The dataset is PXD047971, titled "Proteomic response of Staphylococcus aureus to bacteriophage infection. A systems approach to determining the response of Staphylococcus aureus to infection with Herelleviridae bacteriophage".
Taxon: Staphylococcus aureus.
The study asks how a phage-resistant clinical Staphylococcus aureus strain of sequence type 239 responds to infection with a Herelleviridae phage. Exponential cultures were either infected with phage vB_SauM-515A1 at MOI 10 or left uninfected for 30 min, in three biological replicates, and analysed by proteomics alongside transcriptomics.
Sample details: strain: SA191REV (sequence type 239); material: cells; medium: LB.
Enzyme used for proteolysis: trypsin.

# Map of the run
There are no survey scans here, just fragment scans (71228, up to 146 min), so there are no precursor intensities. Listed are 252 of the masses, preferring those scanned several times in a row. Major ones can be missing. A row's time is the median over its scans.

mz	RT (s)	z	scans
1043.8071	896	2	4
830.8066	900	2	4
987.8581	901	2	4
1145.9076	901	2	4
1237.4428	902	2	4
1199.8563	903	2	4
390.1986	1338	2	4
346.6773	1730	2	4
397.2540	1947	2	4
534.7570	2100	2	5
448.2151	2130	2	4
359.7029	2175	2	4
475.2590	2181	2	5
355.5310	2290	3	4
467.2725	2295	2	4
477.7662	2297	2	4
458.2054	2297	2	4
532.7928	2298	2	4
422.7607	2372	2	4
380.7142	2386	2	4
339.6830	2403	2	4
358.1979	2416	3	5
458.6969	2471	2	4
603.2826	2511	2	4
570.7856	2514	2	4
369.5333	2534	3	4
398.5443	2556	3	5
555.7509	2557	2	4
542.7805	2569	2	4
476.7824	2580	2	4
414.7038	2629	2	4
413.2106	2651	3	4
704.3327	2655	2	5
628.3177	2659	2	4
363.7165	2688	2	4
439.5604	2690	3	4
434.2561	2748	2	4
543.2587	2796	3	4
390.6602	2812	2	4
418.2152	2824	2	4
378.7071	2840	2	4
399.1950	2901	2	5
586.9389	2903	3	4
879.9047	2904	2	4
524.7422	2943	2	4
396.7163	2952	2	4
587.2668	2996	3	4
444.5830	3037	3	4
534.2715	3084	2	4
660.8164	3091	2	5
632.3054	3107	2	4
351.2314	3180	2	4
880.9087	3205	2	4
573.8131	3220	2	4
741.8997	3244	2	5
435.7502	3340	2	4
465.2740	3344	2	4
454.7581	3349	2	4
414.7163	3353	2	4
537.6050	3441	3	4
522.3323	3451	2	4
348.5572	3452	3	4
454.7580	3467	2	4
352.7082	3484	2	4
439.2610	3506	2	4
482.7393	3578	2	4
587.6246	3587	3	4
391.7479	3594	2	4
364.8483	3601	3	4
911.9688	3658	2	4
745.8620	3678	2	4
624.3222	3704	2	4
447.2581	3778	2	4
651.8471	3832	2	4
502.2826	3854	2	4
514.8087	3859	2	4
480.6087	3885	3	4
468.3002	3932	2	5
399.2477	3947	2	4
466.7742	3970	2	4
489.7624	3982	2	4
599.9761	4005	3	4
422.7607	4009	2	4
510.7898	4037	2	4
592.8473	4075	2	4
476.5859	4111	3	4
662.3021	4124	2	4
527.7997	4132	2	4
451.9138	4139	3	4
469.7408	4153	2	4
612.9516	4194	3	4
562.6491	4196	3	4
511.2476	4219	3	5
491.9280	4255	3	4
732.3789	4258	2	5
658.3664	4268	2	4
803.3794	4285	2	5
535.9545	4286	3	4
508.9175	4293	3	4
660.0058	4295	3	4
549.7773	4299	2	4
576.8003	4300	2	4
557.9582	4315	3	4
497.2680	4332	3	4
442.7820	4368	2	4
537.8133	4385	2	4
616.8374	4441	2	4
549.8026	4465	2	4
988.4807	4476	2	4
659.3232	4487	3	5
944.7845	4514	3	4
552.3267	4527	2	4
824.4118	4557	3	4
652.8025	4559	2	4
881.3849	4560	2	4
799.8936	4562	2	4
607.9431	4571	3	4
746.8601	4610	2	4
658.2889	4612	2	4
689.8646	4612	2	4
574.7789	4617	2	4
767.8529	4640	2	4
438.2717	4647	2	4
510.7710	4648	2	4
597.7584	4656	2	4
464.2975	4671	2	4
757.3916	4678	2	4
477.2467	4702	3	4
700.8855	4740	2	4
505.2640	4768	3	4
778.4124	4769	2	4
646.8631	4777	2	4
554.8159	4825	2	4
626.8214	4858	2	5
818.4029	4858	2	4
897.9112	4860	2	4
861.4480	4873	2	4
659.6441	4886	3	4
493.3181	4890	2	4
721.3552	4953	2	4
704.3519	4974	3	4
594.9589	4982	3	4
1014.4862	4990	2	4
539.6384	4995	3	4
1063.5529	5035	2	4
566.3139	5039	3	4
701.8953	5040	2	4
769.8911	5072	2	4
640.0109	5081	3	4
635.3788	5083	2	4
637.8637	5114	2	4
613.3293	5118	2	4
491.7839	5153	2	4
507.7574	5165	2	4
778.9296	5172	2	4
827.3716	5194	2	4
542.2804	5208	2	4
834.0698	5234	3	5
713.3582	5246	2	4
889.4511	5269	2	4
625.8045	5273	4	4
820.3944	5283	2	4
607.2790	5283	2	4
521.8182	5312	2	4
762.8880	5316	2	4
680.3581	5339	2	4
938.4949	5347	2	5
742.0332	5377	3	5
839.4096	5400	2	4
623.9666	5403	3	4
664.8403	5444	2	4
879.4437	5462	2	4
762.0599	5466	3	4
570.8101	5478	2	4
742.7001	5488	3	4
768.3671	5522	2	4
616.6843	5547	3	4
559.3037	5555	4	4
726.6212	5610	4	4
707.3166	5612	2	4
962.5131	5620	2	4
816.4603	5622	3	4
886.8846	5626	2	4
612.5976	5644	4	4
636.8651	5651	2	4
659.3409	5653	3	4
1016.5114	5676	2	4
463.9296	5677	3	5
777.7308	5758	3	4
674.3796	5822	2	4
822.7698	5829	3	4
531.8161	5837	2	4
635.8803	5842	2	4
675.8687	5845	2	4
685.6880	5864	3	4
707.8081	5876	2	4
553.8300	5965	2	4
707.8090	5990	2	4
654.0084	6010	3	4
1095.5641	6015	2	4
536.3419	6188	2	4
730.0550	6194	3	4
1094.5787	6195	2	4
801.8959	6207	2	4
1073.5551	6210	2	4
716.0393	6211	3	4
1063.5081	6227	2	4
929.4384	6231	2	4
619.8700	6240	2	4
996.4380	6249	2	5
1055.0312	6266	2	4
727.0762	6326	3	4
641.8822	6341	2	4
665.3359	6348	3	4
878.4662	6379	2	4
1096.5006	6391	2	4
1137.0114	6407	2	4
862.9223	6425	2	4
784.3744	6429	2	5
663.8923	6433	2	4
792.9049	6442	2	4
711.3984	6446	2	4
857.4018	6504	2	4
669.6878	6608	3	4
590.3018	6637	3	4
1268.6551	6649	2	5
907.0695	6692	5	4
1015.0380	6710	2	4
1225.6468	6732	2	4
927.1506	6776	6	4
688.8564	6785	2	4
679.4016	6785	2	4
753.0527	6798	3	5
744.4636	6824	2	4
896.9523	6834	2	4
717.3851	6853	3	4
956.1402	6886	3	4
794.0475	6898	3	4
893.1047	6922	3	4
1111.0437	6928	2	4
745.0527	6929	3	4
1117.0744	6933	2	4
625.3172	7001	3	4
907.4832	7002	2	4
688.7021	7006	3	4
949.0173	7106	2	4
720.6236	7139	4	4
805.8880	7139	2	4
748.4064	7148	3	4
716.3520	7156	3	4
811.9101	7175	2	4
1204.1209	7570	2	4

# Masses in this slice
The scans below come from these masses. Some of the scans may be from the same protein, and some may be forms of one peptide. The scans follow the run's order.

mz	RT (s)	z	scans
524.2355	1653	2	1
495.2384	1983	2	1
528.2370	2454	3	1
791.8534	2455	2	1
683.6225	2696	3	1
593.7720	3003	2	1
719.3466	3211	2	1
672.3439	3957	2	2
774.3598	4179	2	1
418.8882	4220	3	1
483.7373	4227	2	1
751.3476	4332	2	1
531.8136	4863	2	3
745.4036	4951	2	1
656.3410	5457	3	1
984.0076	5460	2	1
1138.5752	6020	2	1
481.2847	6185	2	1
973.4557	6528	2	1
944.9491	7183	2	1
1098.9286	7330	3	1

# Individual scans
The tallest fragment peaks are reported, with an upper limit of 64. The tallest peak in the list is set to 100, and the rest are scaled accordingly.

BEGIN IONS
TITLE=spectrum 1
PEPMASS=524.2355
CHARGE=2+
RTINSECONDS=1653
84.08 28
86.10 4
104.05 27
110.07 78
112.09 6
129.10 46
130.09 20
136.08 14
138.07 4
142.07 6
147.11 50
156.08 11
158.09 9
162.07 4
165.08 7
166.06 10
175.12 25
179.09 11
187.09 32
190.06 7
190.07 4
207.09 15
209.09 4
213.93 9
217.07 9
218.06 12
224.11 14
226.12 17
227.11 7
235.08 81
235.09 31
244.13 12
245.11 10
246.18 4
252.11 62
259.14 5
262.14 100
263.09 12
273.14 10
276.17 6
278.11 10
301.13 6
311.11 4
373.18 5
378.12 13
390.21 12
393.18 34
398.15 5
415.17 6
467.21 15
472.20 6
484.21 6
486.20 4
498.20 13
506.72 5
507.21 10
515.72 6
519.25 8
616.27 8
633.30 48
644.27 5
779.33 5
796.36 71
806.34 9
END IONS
Assignments: 235.08 (b2-NH3); 110.07 (imm. H); 796.36 (y6); 252.11 (b2); 633.30 (y5); 175.12 (y1); 467.21 (y7^2+); 224.11 (a2); 136.08 (imm. Y); 390.21 (y3); 278.11 (int(YN)); 273.14 (int(HY-CO)); 158.09 (y1-NH3); 519.25 (y4); 616.27 (y5-NH3); 515.72 (precursor-NH3^2+); 276.17 (y2); 415.17 (b3); 112.09 (imm. R-NH3); 301.13 (int(HY)); 259.14 (y2-NH3); 779.33 (y6-NH3); 373.18 (y3-NH3); 398.15 (b3-NH3)
Matches:
- NHYNENTR | confident, 99%

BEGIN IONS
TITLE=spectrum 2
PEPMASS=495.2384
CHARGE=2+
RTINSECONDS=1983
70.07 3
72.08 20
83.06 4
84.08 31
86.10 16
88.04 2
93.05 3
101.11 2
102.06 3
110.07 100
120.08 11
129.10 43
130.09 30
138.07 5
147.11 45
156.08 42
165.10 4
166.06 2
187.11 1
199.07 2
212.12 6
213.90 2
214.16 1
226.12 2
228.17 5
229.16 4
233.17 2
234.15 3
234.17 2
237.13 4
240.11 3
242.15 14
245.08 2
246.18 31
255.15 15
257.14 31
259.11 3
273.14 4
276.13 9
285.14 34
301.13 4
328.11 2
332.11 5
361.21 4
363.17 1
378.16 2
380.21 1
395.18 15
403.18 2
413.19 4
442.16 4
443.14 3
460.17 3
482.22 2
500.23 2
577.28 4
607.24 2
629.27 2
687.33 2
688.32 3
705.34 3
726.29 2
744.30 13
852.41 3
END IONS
Assignments: 110.07 (imm. H); 147.11 (y1); 129.10 (y1-H2O); 285.14 (b2); 84.08 (imm. K-NH3); 246.18 (y2); 257.14 (a2); 130.09 (y1-NH3); 72.08 (imm. V); 395.18 (b3-H2O); 744.30 (b6); 120.08 (imm. F); 276.13 (int(FQ)); 228.17 (y2-H2O); 332.11 (int(SED)); 577.28 (y5); 229.16 (y2-NH3); 413.19 (b3); 361.21 (y3); 852.41 (y7); 460.17 (int(QSED)); 102.06 (imm. E); 688.32 (y6-NH3); 705.34 (y6); 629.27 (b5); 245.08 (int(ED)); 500.23 (b4); 88.04 (imm. D); 687.33 (y6-H2O); 101.11 (imm. K); 482.22 (b4-H2O); 726.29 (b6-H2O); 363.17 (int(FQS))
Matches:
- HFQSEDVK | confident, 99%

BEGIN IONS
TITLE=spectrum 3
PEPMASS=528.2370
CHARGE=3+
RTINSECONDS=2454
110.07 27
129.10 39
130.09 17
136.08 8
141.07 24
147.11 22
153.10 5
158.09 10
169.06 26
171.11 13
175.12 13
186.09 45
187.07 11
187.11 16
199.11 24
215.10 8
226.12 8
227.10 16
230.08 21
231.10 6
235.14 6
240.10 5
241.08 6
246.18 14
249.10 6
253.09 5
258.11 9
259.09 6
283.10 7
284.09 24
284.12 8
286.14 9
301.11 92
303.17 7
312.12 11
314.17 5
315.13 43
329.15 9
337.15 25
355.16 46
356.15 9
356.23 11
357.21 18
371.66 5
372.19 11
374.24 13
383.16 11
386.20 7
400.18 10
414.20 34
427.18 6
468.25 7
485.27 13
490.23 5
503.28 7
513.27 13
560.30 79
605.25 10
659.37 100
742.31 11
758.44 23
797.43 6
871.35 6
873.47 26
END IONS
Assignments: 129.10 (y1-H2O); 110.07 (imm. H); 199.11 (b2); 147.11 (y1); 130.09 (y1-NH3); 171.11 (a2); 742.31 (y6); 605.25 (y5); 871.35 (y7); 490.23 (y4); 371.66 (y6^2+)
Matches:
- TPEEAALEHDDNNK | fairly confident, 90%

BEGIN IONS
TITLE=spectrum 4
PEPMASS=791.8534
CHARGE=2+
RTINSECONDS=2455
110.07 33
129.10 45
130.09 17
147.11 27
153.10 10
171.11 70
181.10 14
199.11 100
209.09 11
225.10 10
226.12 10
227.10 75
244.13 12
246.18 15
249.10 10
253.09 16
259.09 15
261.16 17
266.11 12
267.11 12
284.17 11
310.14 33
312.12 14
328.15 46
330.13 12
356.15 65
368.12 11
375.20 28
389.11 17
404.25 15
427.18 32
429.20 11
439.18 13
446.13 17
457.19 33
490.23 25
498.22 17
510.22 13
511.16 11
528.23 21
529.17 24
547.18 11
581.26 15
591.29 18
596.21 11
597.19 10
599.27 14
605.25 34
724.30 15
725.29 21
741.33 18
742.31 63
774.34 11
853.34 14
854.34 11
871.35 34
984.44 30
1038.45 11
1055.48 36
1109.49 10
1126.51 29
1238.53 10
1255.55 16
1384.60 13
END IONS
Same neutral mass as scan 3, in a different charge state and at about the same time. The peaks in common include scan 3's b2, y1, y4, y5, y6 and y7.
Assignments: 199.11 (b2); 227.10 (int(PE)); 171.11 (a2); 356.15 (int(PEE)); 742.31 (y6); 328.15 (b3); 129.10 (y1-H2O); 1055.48 (y9); 871.35 (y7); 605.25 (y5); 457.19 (b4); 310.14 (b3-H2O); 110.07 (imm. H); 427.18 (int(PEEA)); 984.44 (y8); 1126.51 (y10); 375.20 (y3); 147.11 (y1); 490.23 (y4); 725.29 (y6-NH3); 528.23 (b5); 741.33 (y13^2+); 261.16 (y2); 130.09 (y1-NH3); 498.22 (int(PEEAA)); 1255.55 (y11); 253.09 (int(HD)); 581.26 (b6-H2O); 724.30 (y6-H2O); 259.09 (int(EE)); 599.27 (b6); 312.12 (int(EEA-H2O)); 181.10 (b2-H2O); 853.34 (y7-H2O); 510.22 (b5-H2O); 439.18 (b4-H2O); 1384.60 (y12); 267.11 (int(EH)); 330.13 (int(EEA)); 244.13 (y2-NH3); 1038.45 (y9-NH3); 429.20 (a4); 368.12 (int(HDD)); 209.09 (int(PE-H2O)); 1109.49 (y10-NH3); 225.10 (int(HD-CO)); 249.10 (int(EH-H2O)); 1238.53 (y11-NH3)
Matches:
- TPEEAALEHDDNNK | confident, 99%

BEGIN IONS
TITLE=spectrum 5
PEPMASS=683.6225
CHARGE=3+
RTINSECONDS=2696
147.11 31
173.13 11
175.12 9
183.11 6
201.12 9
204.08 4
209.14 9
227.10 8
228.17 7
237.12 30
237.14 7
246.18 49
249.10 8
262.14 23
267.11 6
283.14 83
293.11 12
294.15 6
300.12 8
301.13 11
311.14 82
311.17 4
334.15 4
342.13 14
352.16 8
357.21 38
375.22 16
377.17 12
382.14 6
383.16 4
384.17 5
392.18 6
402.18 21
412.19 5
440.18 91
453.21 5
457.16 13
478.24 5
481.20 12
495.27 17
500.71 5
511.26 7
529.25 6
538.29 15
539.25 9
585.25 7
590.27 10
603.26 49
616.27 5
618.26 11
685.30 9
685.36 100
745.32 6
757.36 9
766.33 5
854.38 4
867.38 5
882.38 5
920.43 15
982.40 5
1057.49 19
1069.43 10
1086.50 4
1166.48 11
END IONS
Assignments: 603.26 (y5); 147.11 (y1); 237.12 (a2); 262.14 (y2); 402.18 (b3); 342.13 (int(PED)); 457.16 (int(PEDD)); 481.20 (int(HVDE)); 377.17 (y3); 1166.48 (y10); 1069.43 (y9); 300.12 (int(PSD)); 352.16 (int(HVD)); 585.25 (y5-H2O); 745.32 (b6); 382.14 (int(DEH)); 766.33 (y6); 384.17 (b3-H2O); 616.27 (b5); 882.38 (b7); 867.38 (y7); 982.40 (y8); 854.38 (a7)
Matches:
- TYHVDEHPSDTYPEDDK isolated at M+1 | confident, 99%

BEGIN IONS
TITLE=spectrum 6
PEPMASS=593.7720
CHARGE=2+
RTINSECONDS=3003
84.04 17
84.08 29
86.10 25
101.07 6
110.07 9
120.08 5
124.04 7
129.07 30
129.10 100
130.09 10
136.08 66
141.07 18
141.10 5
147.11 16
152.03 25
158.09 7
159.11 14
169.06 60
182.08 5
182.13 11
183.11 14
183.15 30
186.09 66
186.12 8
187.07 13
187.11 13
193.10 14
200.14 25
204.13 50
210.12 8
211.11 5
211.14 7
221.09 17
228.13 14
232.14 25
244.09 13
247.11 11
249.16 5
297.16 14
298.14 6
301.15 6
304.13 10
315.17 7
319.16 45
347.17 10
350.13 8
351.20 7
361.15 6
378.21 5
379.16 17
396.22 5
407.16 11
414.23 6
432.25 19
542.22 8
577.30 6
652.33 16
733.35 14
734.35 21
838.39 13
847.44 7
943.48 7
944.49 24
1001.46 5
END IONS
Assignments: 129.10 (y1-H2O); 186.09 (b2); 136.08 (imm. Y); 169.06 (b2-NH3); 204.13 (y2); 319.16 (y3); 84.08 (imm. K-NH3); 86.10 (imm. L/I); 432.25 (y4); 84.04 (imm. E-H2O); 147.11 (y1); 652.33 (y6); 244.09 (int(GEG)); 838.39 (y8); 187.11 (y2-NH3); 407.16 (int(YGEG)); 130.09 (y1-NH3); 186.12 (y2-H2O); 350.13 (int(YGE)); 158.09 (a2); 101.07 (imm. Q); 414.23 (y4-H2O); 301.15 (y3-H2O); 577.30 (y5-H2O); 1001.46 (y9)
Matches:
- GQYGEGYIDGK | confident, 99%

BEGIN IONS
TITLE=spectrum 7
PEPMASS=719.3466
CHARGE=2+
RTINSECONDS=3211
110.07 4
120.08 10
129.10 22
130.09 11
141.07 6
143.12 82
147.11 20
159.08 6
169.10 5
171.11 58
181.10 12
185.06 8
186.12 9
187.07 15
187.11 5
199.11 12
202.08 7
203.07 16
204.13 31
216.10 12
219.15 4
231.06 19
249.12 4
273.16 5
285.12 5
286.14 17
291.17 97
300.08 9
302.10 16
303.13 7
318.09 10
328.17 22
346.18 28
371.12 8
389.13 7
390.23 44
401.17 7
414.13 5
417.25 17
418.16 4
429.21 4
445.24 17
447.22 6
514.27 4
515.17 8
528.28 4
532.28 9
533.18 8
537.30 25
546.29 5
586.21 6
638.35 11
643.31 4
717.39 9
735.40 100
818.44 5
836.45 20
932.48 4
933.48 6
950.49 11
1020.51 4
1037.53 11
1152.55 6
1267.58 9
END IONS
Assignments: 735.40 (y7); 291.17 (y3); 143.12 (a2); 171.11 (b2); 390.23 (y4); 204.13 (y2); 346.18 (int(PTF)); 537.30 (y5); 129.10 (y1-H2O); 328.17 (int(PTF-H2O)); 836.45 (y8); 147.11 (y1); 231.06 (int(DD)); 445.24 (int(PTFV)); 286.14 (b3); 302.10 (int(ADD)); 203.07 (int(DS)); 187.07 (int(AD)); 181.10 (int(TP-H2O)); 199.11 (int(TP)); 216.10 (int(NT)); 950.49 (y9); 1037.53 (y10); 130.09 (y1-NH3); 638.35 (y6); 318.09 (int(DDS)); 120.08 (imm. F); 1267.58 (y12); 300.08 (int(DDS-H2O)); 186.12 (y2-H2O); 532.28 (int(PTFVS)); 717.39 (y7-H2O); 185.06 (int(DS-H2O)); 303.13 (int(SNT)); 202.08 (int(SN)); 389.13 (int(ADDS)); 401.17 (b4); 159.08 (int(AD-CO)); 1152.55 (y11); 447.22 (int(TPTF)); 933.48 (y9-NH3); 285.12 (int(SNT-H2O)); 187.11 (y2-NH3); 818.44 (y8-H2O); 273.16 (y3-H2O); 1020.51 (y10-NH3); 418.16 (int(DSNT)); 249.12 (int(TF)); 932.48 (y9-H2O)
Matches:
- VADDSNTPTFVSGK | confident, 99%

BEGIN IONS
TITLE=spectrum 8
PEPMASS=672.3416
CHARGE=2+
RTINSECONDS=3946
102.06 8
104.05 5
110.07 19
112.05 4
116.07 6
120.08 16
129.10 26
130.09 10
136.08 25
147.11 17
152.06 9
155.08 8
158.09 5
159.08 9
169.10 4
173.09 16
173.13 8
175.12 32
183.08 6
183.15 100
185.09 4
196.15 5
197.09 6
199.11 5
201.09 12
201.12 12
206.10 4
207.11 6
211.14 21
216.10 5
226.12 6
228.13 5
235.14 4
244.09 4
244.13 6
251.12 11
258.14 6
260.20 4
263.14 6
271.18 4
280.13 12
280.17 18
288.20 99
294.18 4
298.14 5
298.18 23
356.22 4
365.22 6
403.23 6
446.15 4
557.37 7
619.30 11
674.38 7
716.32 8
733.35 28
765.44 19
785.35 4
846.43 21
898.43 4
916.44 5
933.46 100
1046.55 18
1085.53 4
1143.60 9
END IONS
Assignments: 183.15 (int(PI-CO)); 933.46 (y8); 288.20 (y2); 175.12 (y1); 733.35 (y6); 298.18 (int(PIS)); 846.43 (y7); 211.14 (int(PI)); 280.17 (int(PIS-H2O)); 1046.55 (y9); 173.09 (a2); 201.12 (int(IS)); 280.13 (b3-H2O); 201.09 (b2); 619.30 (y5); 1143.60 (y10); 716.32 (y6-NH3); 173.13 (int(IS-CO)); 102.06 (a1); 403.23 (y3); 183.08 (b2-H2O); 916.44 (y8-NH3); 158.09 (y1-NH3); 298.14 (b3); 228.13 (int(LN)); 169.10 (int(AP)); 446.15 (int(NSED)); 271.18 (y2-NH3)
Matches:
- EAPISLNSEDIR | confident, 99%

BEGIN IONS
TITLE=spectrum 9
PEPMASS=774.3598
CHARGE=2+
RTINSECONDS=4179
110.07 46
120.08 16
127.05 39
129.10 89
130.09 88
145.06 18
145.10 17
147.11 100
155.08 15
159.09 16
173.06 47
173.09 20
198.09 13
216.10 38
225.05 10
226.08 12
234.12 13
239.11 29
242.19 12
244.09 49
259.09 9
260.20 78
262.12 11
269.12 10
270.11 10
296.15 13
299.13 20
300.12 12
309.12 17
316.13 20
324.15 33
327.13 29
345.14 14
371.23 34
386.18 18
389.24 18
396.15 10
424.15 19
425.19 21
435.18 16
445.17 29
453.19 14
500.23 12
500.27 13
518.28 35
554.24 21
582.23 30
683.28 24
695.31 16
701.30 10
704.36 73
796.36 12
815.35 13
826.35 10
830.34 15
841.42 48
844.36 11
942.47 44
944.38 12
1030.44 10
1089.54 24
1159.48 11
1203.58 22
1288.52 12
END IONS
Assignments: 147.11 (y1); 129.10 (y1-H2O); 130.09 (y1-NH3); 260.20 (y2); 704.36 (y5); 244.09 (b3); 841.42 (y6); 173.06 (b2); 110.07 (imm. H); 942.47 (y7); 216.10 (a3); 518.28 (y4); 371.23 (y3-H2O); 324.15 (int(HW)); 582.23 (int(HWEE)); 445.17 (int(WEE)); 239.11 (int(TH)); 327.13 (b4-H2O); 1089.54 (y8); 1203.58 (y9); 554.24 (int(THWE)); 425.19 (int(THW)); 316.13 (int(WE)); 173.09 (int(AT)); 389.24 (y3); 386.18 (int(FTH)); 145.06 (a2); 145.10 (int(AT-CO)); 159.09 (imm. W); 120.08 (imm. F); 435.18 (int(HWE-H2O)); 155.08 (int(AT-H2O)); 345.14 (b4); 453.19 (int(HWE)); 296.15 (int(HW-CO)); 234.12 (int(NF-CO)); 500.27 (y4-H2O); 242.19 (y2-H2O); 500.23 (int(NFTH)); 1288.52 (b11); 226.08 (b3-H2O); 1159.48 (b10); 844.36 (b8); 262.12 (int(NF)); 826.35 (b8-H2O); 701.30 (b12^2+); 1030.44 (b9); 259.09 (int(EE))
Matches:
- GDATNFTHWEELK | confident, 99%

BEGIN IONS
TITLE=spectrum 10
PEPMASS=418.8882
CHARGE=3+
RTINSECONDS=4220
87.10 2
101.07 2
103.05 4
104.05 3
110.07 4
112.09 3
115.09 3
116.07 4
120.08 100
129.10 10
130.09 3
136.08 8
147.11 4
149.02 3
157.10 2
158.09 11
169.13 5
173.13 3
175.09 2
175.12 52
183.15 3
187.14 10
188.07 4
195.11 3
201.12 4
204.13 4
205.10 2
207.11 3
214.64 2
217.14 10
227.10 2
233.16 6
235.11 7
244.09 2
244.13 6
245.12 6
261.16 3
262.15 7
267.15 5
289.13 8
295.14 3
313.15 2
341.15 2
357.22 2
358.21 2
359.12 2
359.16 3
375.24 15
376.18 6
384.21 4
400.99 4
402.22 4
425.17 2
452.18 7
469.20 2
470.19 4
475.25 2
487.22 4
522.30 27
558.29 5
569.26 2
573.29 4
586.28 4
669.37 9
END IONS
Assignments: 120.08 (imm. F); 175.12 (y1); 522.30 (y4); 375.24 (y3); 158.09 (y1-NH3); 669.37 (y5); 262.15 (y2); 235.11 (b4-H2O^2+); 244.13 (b2); 245.12 (y2-NH3); 233.16 (int(FL-CO)); 558.29 (a5); 267.15 (int(FF-CO)); 487.22 (b4); 470.19 (b4-NH3); 586.28 (b5); 201.12 (int(LS)); 112.09 (imm. R-NH3); 295.14 (int(FF)); 359.16 (b3); 261.16 (int(FL)); 173.13 (int(LS-CO)); 358.21 (y3-NH3); 569.26 (b5-NH3); 244.09 (int(DQ)); 341.15 (b3-H2O); 469.20 (b4-H2O); 101.07 (imm. Q); 359.12 (int(DDQ)); 227.10 (b2-NH3); 357.22 (y3-H2O)
Matches:
- KDDQVFFLSR | confident, 99%

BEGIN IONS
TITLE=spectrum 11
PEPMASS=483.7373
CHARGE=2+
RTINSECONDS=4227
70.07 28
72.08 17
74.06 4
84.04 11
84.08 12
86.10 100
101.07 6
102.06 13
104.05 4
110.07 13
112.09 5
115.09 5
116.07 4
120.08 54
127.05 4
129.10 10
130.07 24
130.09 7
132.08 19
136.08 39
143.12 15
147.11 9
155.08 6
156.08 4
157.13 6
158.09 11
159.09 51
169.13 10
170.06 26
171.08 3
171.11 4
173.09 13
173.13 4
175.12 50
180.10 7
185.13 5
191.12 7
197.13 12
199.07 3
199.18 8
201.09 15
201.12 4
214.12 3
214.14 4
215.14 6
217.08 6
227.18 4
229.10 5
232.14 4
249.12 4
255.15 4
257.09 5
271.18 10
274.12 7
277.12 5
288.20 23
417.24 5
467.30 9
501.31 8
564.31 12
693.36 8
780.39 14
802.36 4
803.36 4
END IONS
Assignments: 86.10 (imm. L/I); 120.08 (imm. F); 159.09 (imm. W); 175.12 (y1); 288.20 (y2); 780.39 (y6); 102.06 (imm. E); 564.31 (y4); 158.09 (y1-NH3); 84.04 (imm. E-H2O); 271.18 (y2-NH3); 693.36 (y5); 274.12 (b2); 217.08 (int(SE)); 277.12 (int(EF)); 417.24 (y3); 112.09 (imm. R-NH3); 249.12 (int(EF-CO)); 199.07 (int(SE-H2O))
Matches:
- WSEFEIR | confident, 99%

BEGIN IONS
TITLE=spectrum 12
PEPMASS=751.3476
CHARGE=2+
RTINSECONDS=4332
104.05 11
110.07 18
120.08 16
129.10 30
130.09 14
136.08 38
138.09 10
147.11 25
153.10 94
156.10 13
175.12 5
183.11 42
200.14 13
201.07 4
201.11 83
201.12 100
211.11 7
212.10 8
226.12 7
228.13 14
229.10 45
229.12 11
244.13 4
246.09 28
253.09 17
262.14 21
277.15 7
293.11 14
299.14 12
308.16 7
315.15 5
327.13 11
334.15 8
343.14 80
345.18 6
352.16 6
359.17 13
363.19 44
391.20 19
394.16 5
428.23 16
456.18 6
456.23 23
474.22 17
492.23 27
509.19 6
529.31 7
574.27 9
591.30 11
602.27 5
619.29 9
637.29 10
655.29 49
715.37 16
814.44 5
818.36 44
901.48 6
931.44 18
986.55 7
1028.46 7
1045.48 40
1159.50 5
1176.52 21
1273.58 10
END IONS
Assignments: 201.12 (a2); 201.11 (int(PM-CO)); 343.14 (int(PMN)); 655.29 (y5); 229.10 (int(PM)); 363.19 (y3); 818.36 (y6); 1045.48 (y8); 136.08 (imm. Y); 129.10 (y1-H2O); 246.09 (int(MN)); 492.23 (y4); 147.11 (y1); 456.23 (int(PMNL)); 262.14 (y2); 1176.52 (y9); 391.20 (int(NLY)); 931.44 (y7); 474.22 (y4-H2O); 130.09 (y1-NH3); 293.11 (int(YE)); 228.13 (int(NL)); 200.14 (int(NL-CO)); 359.17 (int(MNL)); 299.14 (int(YY-CO)); 104.05 (imm. M); 327.13 (int(YY)); 229.12 (b2); 1273.58 (y10); 637.29 (y10^2+); 619.29 (int(PMNLY)); 211.11 (b2-H2O); 277.15 (int(LY)); 308.16 (b3-H2O); 1028.46 (y8-NH3); 509.19 (int(YETD)); 456.18 (int(YYE)); 345.18 (y3-H2O); 394.16 (int(YET)); 1159.50 (y9-NH3); 244.13 (y2-H2O)
Matches:
- EVPMNLYYETDK | confident, 99%

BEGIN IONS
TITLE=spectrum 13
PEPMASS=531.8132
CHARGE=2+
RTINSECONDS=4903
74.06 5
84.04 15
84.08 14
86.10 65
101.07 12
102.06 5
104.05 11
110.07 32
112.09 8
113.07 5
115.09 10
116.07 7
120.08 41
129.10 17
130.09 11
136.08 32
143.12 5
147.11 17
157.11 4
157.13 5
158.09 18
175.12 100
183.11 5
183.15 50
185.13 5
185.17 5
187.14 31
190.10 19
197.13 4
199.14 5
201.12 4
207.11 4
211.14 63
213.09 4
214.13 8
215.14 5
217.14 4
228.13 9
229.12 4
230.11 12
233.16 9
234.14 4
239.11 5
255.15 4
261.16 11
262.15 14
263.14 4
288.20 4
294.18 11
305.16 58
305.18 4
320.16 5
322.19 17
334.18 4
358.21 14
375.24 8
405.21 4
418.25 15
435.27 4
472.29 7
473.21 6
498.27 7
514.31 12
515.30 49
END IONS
Assignments: 86.10 (imm. L/I); 120.08 (imm. F); 187.14 (a2); 147.11 (y1); 129.10 (y1-H2O); 84.04 (imm. E-H2O); 84.08 (imm. K-NH3); 101.07 (imm. Q); 294.18 (y2); 130.09 (y1-NH3); 472.29 (y8-H2O^2+); 215.14 (b2); 74.06 (a1); 102.06 (imm. E); 197.13 (b2-H2O); 405.21 (y3-H2O)
Matches:
- TIQVVVEFK | fairly confident, 90%

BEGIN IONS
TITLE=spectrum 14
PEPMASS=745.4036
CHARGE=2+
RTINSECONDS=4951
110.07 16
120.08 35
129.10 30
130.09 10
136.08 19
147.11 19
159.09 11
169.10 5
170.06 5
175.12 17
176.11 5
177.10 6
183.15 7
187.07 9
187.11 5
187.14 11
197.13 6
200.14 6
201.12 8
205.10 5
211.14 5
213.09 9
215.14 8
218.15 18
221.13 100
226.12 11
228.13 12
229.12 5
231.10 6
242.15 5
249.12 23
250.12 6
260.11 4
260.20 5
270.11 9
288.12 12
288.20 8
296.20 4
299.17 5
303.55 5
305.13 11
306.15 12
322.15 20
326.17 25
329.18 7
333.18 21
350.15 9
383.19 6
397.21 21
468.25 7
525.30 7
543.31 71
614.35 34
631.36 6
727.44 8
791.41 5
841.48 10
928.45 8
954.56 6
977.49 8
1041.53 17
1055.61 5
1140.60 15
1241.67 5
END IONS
Assignments: 221.13 (a2); 543.31 (y5); 120.08 (imm. F); 614.35 (y6); 129.10 (y1-H2O); 326.17 (int(PID)); 249.12 (b2); 397.21 (int(APID)); 333.18 (y3); 147.11 (y1); 218.15 (y2); 1140.60 (b11-NH3); 306.15 (b3); 288.12 (int(GET)); 228.13 (int(LN)); 187.14 (int(TL-CO)); 841.48 (y8); 130.09 (y1-NH3); 270.11 (int(GET-H2O)); 213.09 (int(ET-H2O)); 187.07 (int(GE)); 201.12 (y2-NH3); 727.44 (y7); 215.14 (int(TL)); 525.30 (y5-H2O); 329.18 (int(TLN)); 183.15 (int(PI-CO)); 954.56 (y9); 177.10 (int(FG-CO)); 231.10 (int(ET)); 197.13 (int(TL-H2O)); 200.14 (y2-H2O); 299.17 (int(NIA)); 169.10 (int(AP)); 205.10 (int(FG)); 211.14 (int(PI)); 229.12 (int(ID)); 1241.67 (y12); 1055.61 (y10)
Matches:
- TFGETLNIAPIDAK | fairly confident, 90%

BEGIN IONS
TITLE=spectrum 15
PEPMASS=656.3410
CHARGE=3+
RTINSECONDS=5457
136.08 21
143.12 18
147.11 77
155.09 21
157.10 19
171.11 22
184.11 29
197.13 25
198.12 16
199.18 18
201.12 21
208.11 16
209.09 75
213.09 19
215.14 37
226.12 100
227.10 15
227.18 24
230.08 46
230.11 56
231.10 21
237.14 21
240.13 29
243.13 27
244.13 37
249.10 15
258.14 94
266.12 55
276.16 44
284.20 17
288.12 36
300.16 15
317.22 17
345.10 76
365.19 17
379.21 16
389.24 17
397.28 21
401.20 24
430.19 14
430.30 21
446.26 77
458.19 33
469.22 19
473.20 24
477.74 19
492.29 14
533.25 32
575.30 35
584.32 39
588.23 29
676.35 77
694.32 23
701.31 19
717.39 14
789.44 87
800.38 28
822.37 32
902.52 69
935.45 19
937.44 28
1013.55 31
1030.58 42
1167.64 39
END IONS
Assignments: 226.12 (b2-H2O); 258.14 (y2-H2O); 789.44 (y7); 147.11 (y1); 446.26 (y4); 676.35 (y6); 345.10 (int(NDD)); 902.52 (y8); 266.12 (int(HQ)); 230.08 (int(ND)); 276.16 (y2); 1030.58 (y9); 584.32 (y10^2+); 1167.64 (y10); 215.14 (int(LT)); 244.13 (b2); 288.12 (int(TEG)); 575.30 (y5); 458.19 (int(NDDI)); 533.25 (b9^2+); 1013.55 (y9-NH3); 588.23 (b5); 800.38 (b7); 937.44 (b8); 243.13 (int(LE)); 197.13 (int(LT-H2O)); 401.20 (int(LTEG)); 227.18 (int(IL)); 473.20 (b4); 171.11 (int(GL)); 237.14 (int(VH)); 231.10 (int(TE)); 213.09 (int(TE-H2O)); 701.31 (b6); 469.22 (b8^2+); 199.18 (int(IL-CO)); 143.12 (int(GL-CO)); 389.24 (y3); 365.19 (int(VHQ)); 379.21 (int(HQI)); 227.10 (b2-NH3); 300.16 (int(EGL)); 492.29 (int(HQIL))
Matches:
- DKNDDIVHQILTEGLEK | confident, 99%

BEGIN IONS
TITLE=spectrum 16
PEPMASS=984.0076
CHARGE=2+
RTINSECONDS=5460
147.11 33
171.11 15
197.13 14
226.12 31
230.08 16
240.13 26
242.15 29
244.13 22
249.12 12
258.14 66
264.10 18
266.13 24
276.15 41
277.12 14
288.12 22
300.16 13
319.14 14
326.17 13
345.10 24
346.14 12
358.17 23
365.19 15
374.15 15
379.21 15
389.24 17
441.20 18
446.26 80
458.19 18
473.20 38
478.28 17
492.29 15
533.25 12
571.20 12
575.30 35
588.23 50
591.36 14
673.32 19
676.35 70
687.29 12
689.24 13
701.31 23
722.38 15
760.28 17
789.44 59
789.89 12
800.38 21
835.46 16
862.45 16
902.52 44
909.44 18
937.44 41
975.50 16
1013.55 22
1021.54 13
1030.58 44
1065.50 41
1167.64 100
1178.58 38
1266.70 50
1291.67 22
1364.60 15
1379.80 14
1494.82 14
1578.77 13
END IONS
Same neutral mass as scan 15, at another charge and at about the same time. Shared peaks include that scan's y3, y4, y5, y6, y7, y8, y9 and y10.
Assignments: 1167.64 (y10); 446.26 (y4); 676.35 (y6); 258.14 (y2-H2O); 789.44 (y7); 1266.70 (y11); 588.23 (b5); 902.52 (y8); 1030.58 (y9); 1065.50 (b9); 276.15 (y2); 937.44 (b8); 473.20 (b4); 1178.58 (b10); 575.30 (y5); 147.11 (y1); 226.12 (b2-H2O); 242.15 (int(QI)); 345.10 (int(NDD)); 266.13 (int(HQ)); 358.17 (b3); 701.31 (b6); 1013.55 (y9-NH3); 244.13 (b2); 288.12 (int(TEG)); 1291.67 (b11); 800.38 (b7); 673.32 (a6); 909.44 (a8); 458.19 (int(NDDI)); 389.24 (y3); 478.28 (int(IVHQ)); 230.08 (int(ND)); 975.50 (precursor-NH3^2+); 862.45 (y15^2+); 171.11 (int(GL)); 365.19 (int(VHQ)); 492.29 (int(HQIL)); 379.21 (int(HQI)); 1379.80 (y12); 1494.82 (y13); 1578.77 (b14); 300.16 (int(EGL)); 789.89 (b14^2+); 533.25 (b9^2+); 571.20 (b5-NH3)
Matches:
- DKNDDIVHQILTEGLEK | confident, 99%

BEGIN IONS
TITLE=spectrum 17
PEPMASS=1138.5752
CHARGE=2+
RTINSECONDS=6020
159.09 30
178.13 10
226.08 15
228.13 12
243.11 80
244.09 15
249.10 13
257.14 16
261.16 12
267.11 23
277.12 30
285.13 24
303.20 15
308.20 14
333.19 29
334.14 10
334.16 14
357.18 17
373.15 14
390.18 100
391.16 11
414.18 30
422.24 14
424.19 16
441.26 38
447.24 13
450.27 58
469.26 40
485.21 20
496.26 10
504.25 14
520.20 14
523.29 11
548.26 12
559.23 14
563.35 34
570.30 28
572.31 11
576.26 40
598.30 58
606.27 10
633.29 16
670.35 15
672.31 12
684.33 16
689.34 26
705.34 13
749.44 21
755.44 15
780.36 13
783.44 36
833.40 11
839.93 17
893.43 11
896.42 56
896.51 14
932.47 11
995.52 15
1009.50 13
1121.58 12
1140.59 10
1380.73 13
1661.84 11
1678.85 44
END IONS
Assignments: 598.30 (b5); 896.42 (y7); 1678.85 (y14); 469.26 (b4); 441.26 (a4); 414.18 (int(FHE)); 159.09 (imm. W); 333.19 (y2); 570.30 (a5); 485.21 (int(AFHE)); 839.93 (y14^2+); 684.33 (y5); 670.35 (int(PPINTF)); 422.24 (int(PPIN)); 308.20 (int(PPI)); 1380.73 (b12); 1009.50 (y8); 1661.84 (b15-H2O); 523.29 (int(PPINT)); 496.26 (y3)
Matches:
- IAFHEPPINTFLPDSTYWK | fairly confident, 90%

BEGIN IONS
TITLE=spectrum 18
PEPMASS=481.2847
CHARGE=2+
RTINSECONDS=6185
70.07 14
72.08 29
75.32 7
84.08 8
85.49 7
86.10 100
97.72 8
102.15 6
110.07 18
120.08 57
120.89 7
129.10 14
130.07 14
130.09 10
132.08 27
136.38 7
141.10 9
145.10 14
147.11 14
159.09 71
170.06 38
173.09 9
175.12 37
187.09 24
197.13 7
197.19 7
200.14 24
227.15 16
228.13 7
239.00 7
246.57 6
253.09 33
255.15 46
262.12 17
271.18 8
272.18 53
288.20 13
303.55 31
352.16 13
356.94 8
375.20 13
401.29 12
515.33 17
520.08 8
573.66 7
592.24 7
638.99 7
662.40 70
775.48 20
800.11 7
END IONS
Assignments: 86.10 (imm. L/I); 159.09 (imm. W); 662.40 (y5); 120.08 (imm. F); 272.18 (a2); 175.12 (y1); 775.48 (y6); 515.33 (y4); 262.12 (int(FN)); 288.20 (y2); 375.20 (int(IFN)); 401.29 (y3); 271.18 (y2-NH3); 228.13 (int(NL))
Matches:
- WIFNLIR | confident, 99%

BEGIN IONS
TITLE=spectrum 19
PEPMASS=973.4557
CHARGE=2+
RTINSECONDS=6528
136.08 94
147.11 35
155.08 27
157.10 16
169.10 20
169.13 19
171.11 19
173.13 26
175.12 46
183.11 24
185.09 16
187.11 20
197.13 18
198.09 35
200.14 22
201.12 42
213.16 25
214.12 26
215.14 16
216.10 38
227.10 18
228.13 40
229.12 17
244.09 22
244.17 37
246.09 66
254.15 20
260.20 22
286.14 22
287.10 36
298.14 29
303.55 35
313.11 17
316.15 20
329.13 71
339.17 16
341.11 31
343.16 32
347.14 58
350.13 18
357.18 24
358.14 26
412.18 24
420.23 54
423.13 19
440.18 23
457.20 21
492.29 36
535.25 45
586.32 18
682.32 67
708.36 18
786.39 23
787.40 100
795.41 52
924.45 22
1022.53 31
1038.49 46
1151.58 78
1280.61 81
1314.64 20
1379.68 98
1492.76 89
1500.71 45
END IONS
Assignments: 136.08 (imm. Y); 1151.58 (y9); 329.13 (b3-H2O); 682.32 (y5); 246.09 (b2); 347.14 (b3); 420.23 (y3); 795.41 (y6); 1500.71 (y12); 535.25 (y4); 147.11 (y1); 1022.53 (y8); 298.14 (int(TVD-H2O)); 357.18 (int(ENL)); 260.20 (y2); 286.14 (int(VDA)); 316.15 (int(TVD)); 1314.64 (y10); 423.13 (int(FDC[Carbamidomethyl])); 350.13 (int(DAY)); 339.17 (int(ENL-H2O))
Matches:
- MNTVDAYENLLFDC[Carbamidomethyl]LK | confident, 99%

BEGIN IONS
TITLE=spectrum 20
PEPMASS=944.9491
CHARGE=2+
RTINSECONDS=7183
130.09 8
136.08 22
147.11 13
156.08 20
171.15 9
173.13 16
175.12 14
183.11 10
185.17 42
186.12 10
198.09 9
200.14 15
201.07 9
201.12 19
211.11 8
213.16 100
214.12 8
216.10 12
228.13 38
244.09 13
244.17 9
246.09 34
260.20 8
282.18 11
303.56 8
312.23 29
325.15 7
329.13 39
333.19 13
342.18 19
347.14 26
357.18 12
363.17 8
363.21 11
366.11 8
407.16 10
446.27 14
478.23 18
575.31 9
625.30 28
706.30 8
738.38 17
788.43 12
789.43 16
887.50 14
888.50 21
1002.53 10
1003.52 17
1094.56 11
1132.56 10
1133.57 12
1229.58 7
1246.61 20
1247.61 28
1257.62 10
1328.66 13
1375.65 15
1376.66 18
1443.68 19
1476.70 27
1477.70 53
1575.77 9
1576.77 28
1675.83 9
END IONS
Relative to scan 19, the neutral mass is about 57.01 Da lighter. Shared peaks include that scan's b2, b3, y1 and y2. Moved by the same mass: scan 19's y3 to 363.21, y4 to 478.23, y5 to 625.30, y6 to 738.38, y9 to 1094.56.
Assignments: 329.13 (b3-H2O); 246.09 (b2); 625.30 (y5); 347.14 (b3); 136.08 (imm. Y); 1443.68 (y12); 478.23 (y4); 738.38 (y6); 1328.66 (y11); 147.11 (y1); 357.18 (int(ENL)); 363.21 (y3); 1094.56 (y9); 1257.62 (y10); 407.16 (int(YEN)); 366.11 (int(FDC)); 260.20 (y2); 130.09 (y1-NH3)
Matches:
- MNTVDAYENLLFDCLK | confident, 99%

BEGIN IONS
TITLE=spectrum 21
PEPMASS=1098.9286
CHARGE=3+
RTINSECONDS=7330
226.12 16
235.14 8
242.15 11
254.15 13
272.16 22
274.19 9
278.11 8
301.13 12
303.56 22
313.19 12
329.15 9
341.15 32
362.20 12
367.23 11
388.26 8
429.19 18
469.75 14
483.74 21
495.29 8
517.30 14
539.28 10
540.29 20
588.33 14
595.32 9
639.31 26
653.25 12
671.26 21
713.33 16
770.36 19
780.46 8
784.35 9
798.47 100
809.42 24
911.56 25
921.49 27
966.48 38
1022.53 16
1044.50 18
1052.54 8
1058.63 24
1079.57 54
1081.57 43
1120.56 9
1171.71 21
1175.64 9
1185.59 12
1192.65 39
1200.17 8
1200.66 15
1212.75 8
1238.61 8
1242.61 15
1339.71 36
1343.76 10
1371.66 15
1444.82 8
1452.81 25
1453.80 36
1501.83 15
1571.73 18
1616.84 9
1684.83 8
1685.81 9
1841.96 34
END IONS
Assignments: 798.47 (y7); 1079.57 (b10); 1192.65 (b11); 966.48 (b9); 1339.71 (b12); 911.56 (y8); 1452.81 (b13); 1058.63 (y9); 483.74 (b9^2+); 1171.71 (y10); 540.29 (b10^2+); 770.36 (b7); 429.19 (b3); 226.12 (int(PGA)); 713.33 (b6); 1501.83 (y14); 517.30 (y4); 588.33 (y5); 254.15 (int(GPV)); 301.13 (b2); 367.23 (int(GPVL)); 242.15 (int(QL)); 539.28 (int(PLAEQ)); 1343.76 (y12); 329.15 (int(AEQ)); 1052.54 (b21-H2O^2+); 780.46 (y7-H2O); 388.26 (y3); 1444.82 (y13)
Matches:
- YHQVGQGPVLIFIPGANGTGN[Deamidated]IFLPLAEQLK isolated at M+2 | fairly confident, 90%

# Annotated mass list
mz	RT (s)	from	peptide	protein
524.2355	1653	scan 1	NHYNENTR	Ribonuclease BN (A0A0U1MRG2)
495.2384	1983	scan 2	HFQSEDVK	zwf
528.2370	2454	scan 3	TPEEAALEHDDNNK	Ribonuclease BN (A0A0U1MRG2)
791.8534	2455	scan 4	TPEEAALEHDDNNK	Ribonuclease BN (A0A0U1MRG2)
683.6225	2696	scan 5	TYHVDEHPSDTYPEDDK isolated at M+1	Ribonuclease BN (A0A0U1MRG2)
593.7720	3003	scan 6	GQYGEGYIDGK	zwf
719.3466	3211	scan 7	VADDSNTPTFVSGK	zwf
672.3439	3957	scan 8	EAPISLNSEDIR	zwf
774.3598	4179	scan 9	GDATNFTHWEELK	zwf
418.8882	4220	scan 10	KDDQVFFLSR	Ribonuclease BN (A0A0U1MRG2)
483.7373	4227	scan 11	WSEFEIR	SAV2581
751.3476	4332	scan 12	EVPMNLYYETDK	zwf
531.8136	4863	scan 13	TIQVVVEFK	zwf
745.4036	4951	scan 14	TFGETLNIAPIDAK	SAV2581
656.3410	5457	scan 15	DKNDDIVHQILTEGLEK	SAV2581
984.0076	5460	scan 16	DKNDDIVHQILTEGLEK	SAV2581
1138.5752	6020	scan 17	IAFHEPPINTFLPDSTYWK	SAV2581
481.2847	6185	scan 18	WIFNLIR	Ribonuclease BN (A0A0U1MRG2)
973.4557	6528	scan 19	MNTVDAYENLLFDC[Carbamidomethyl]LK	zwf
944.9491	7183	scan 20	MNTVDAYENLLFDCLK	zwf
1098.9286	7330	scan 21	YHQVGQGPVLIFIPGANGTGN[Deamidated]IFLPLAEQLK isolated at M+2	SAV2581

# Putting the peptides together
- Scans 1, 3, 4, 5, 10 and 18: 5 peptides of Ribonuclease BN (BN1321_310024, A0A0U1MRG2). These scans cover residues 53-62, 236-242, 343-364 and 378-394 of its 407 residues.
- Scans 2, 6, 7, 8, 9, 12, 13, 19 and 20: 8 peptides of Glucose-6-phosphate 1-dehydrogenase (zwf, A0A5S9I3W4). These scans cover residues 255-266, 278-285, 291-301, 312-325, 350-370 and 417-445 of its 494 residues.
- Scans 11, 14, 15, 16, 17 and 21: 5 peptides of Uncharacterized hydrolase SAV2581 (SAV2581, Q99R57). These scans cover residues 13-43, 123-158, 162-175 and 197-203 of its 276 residues.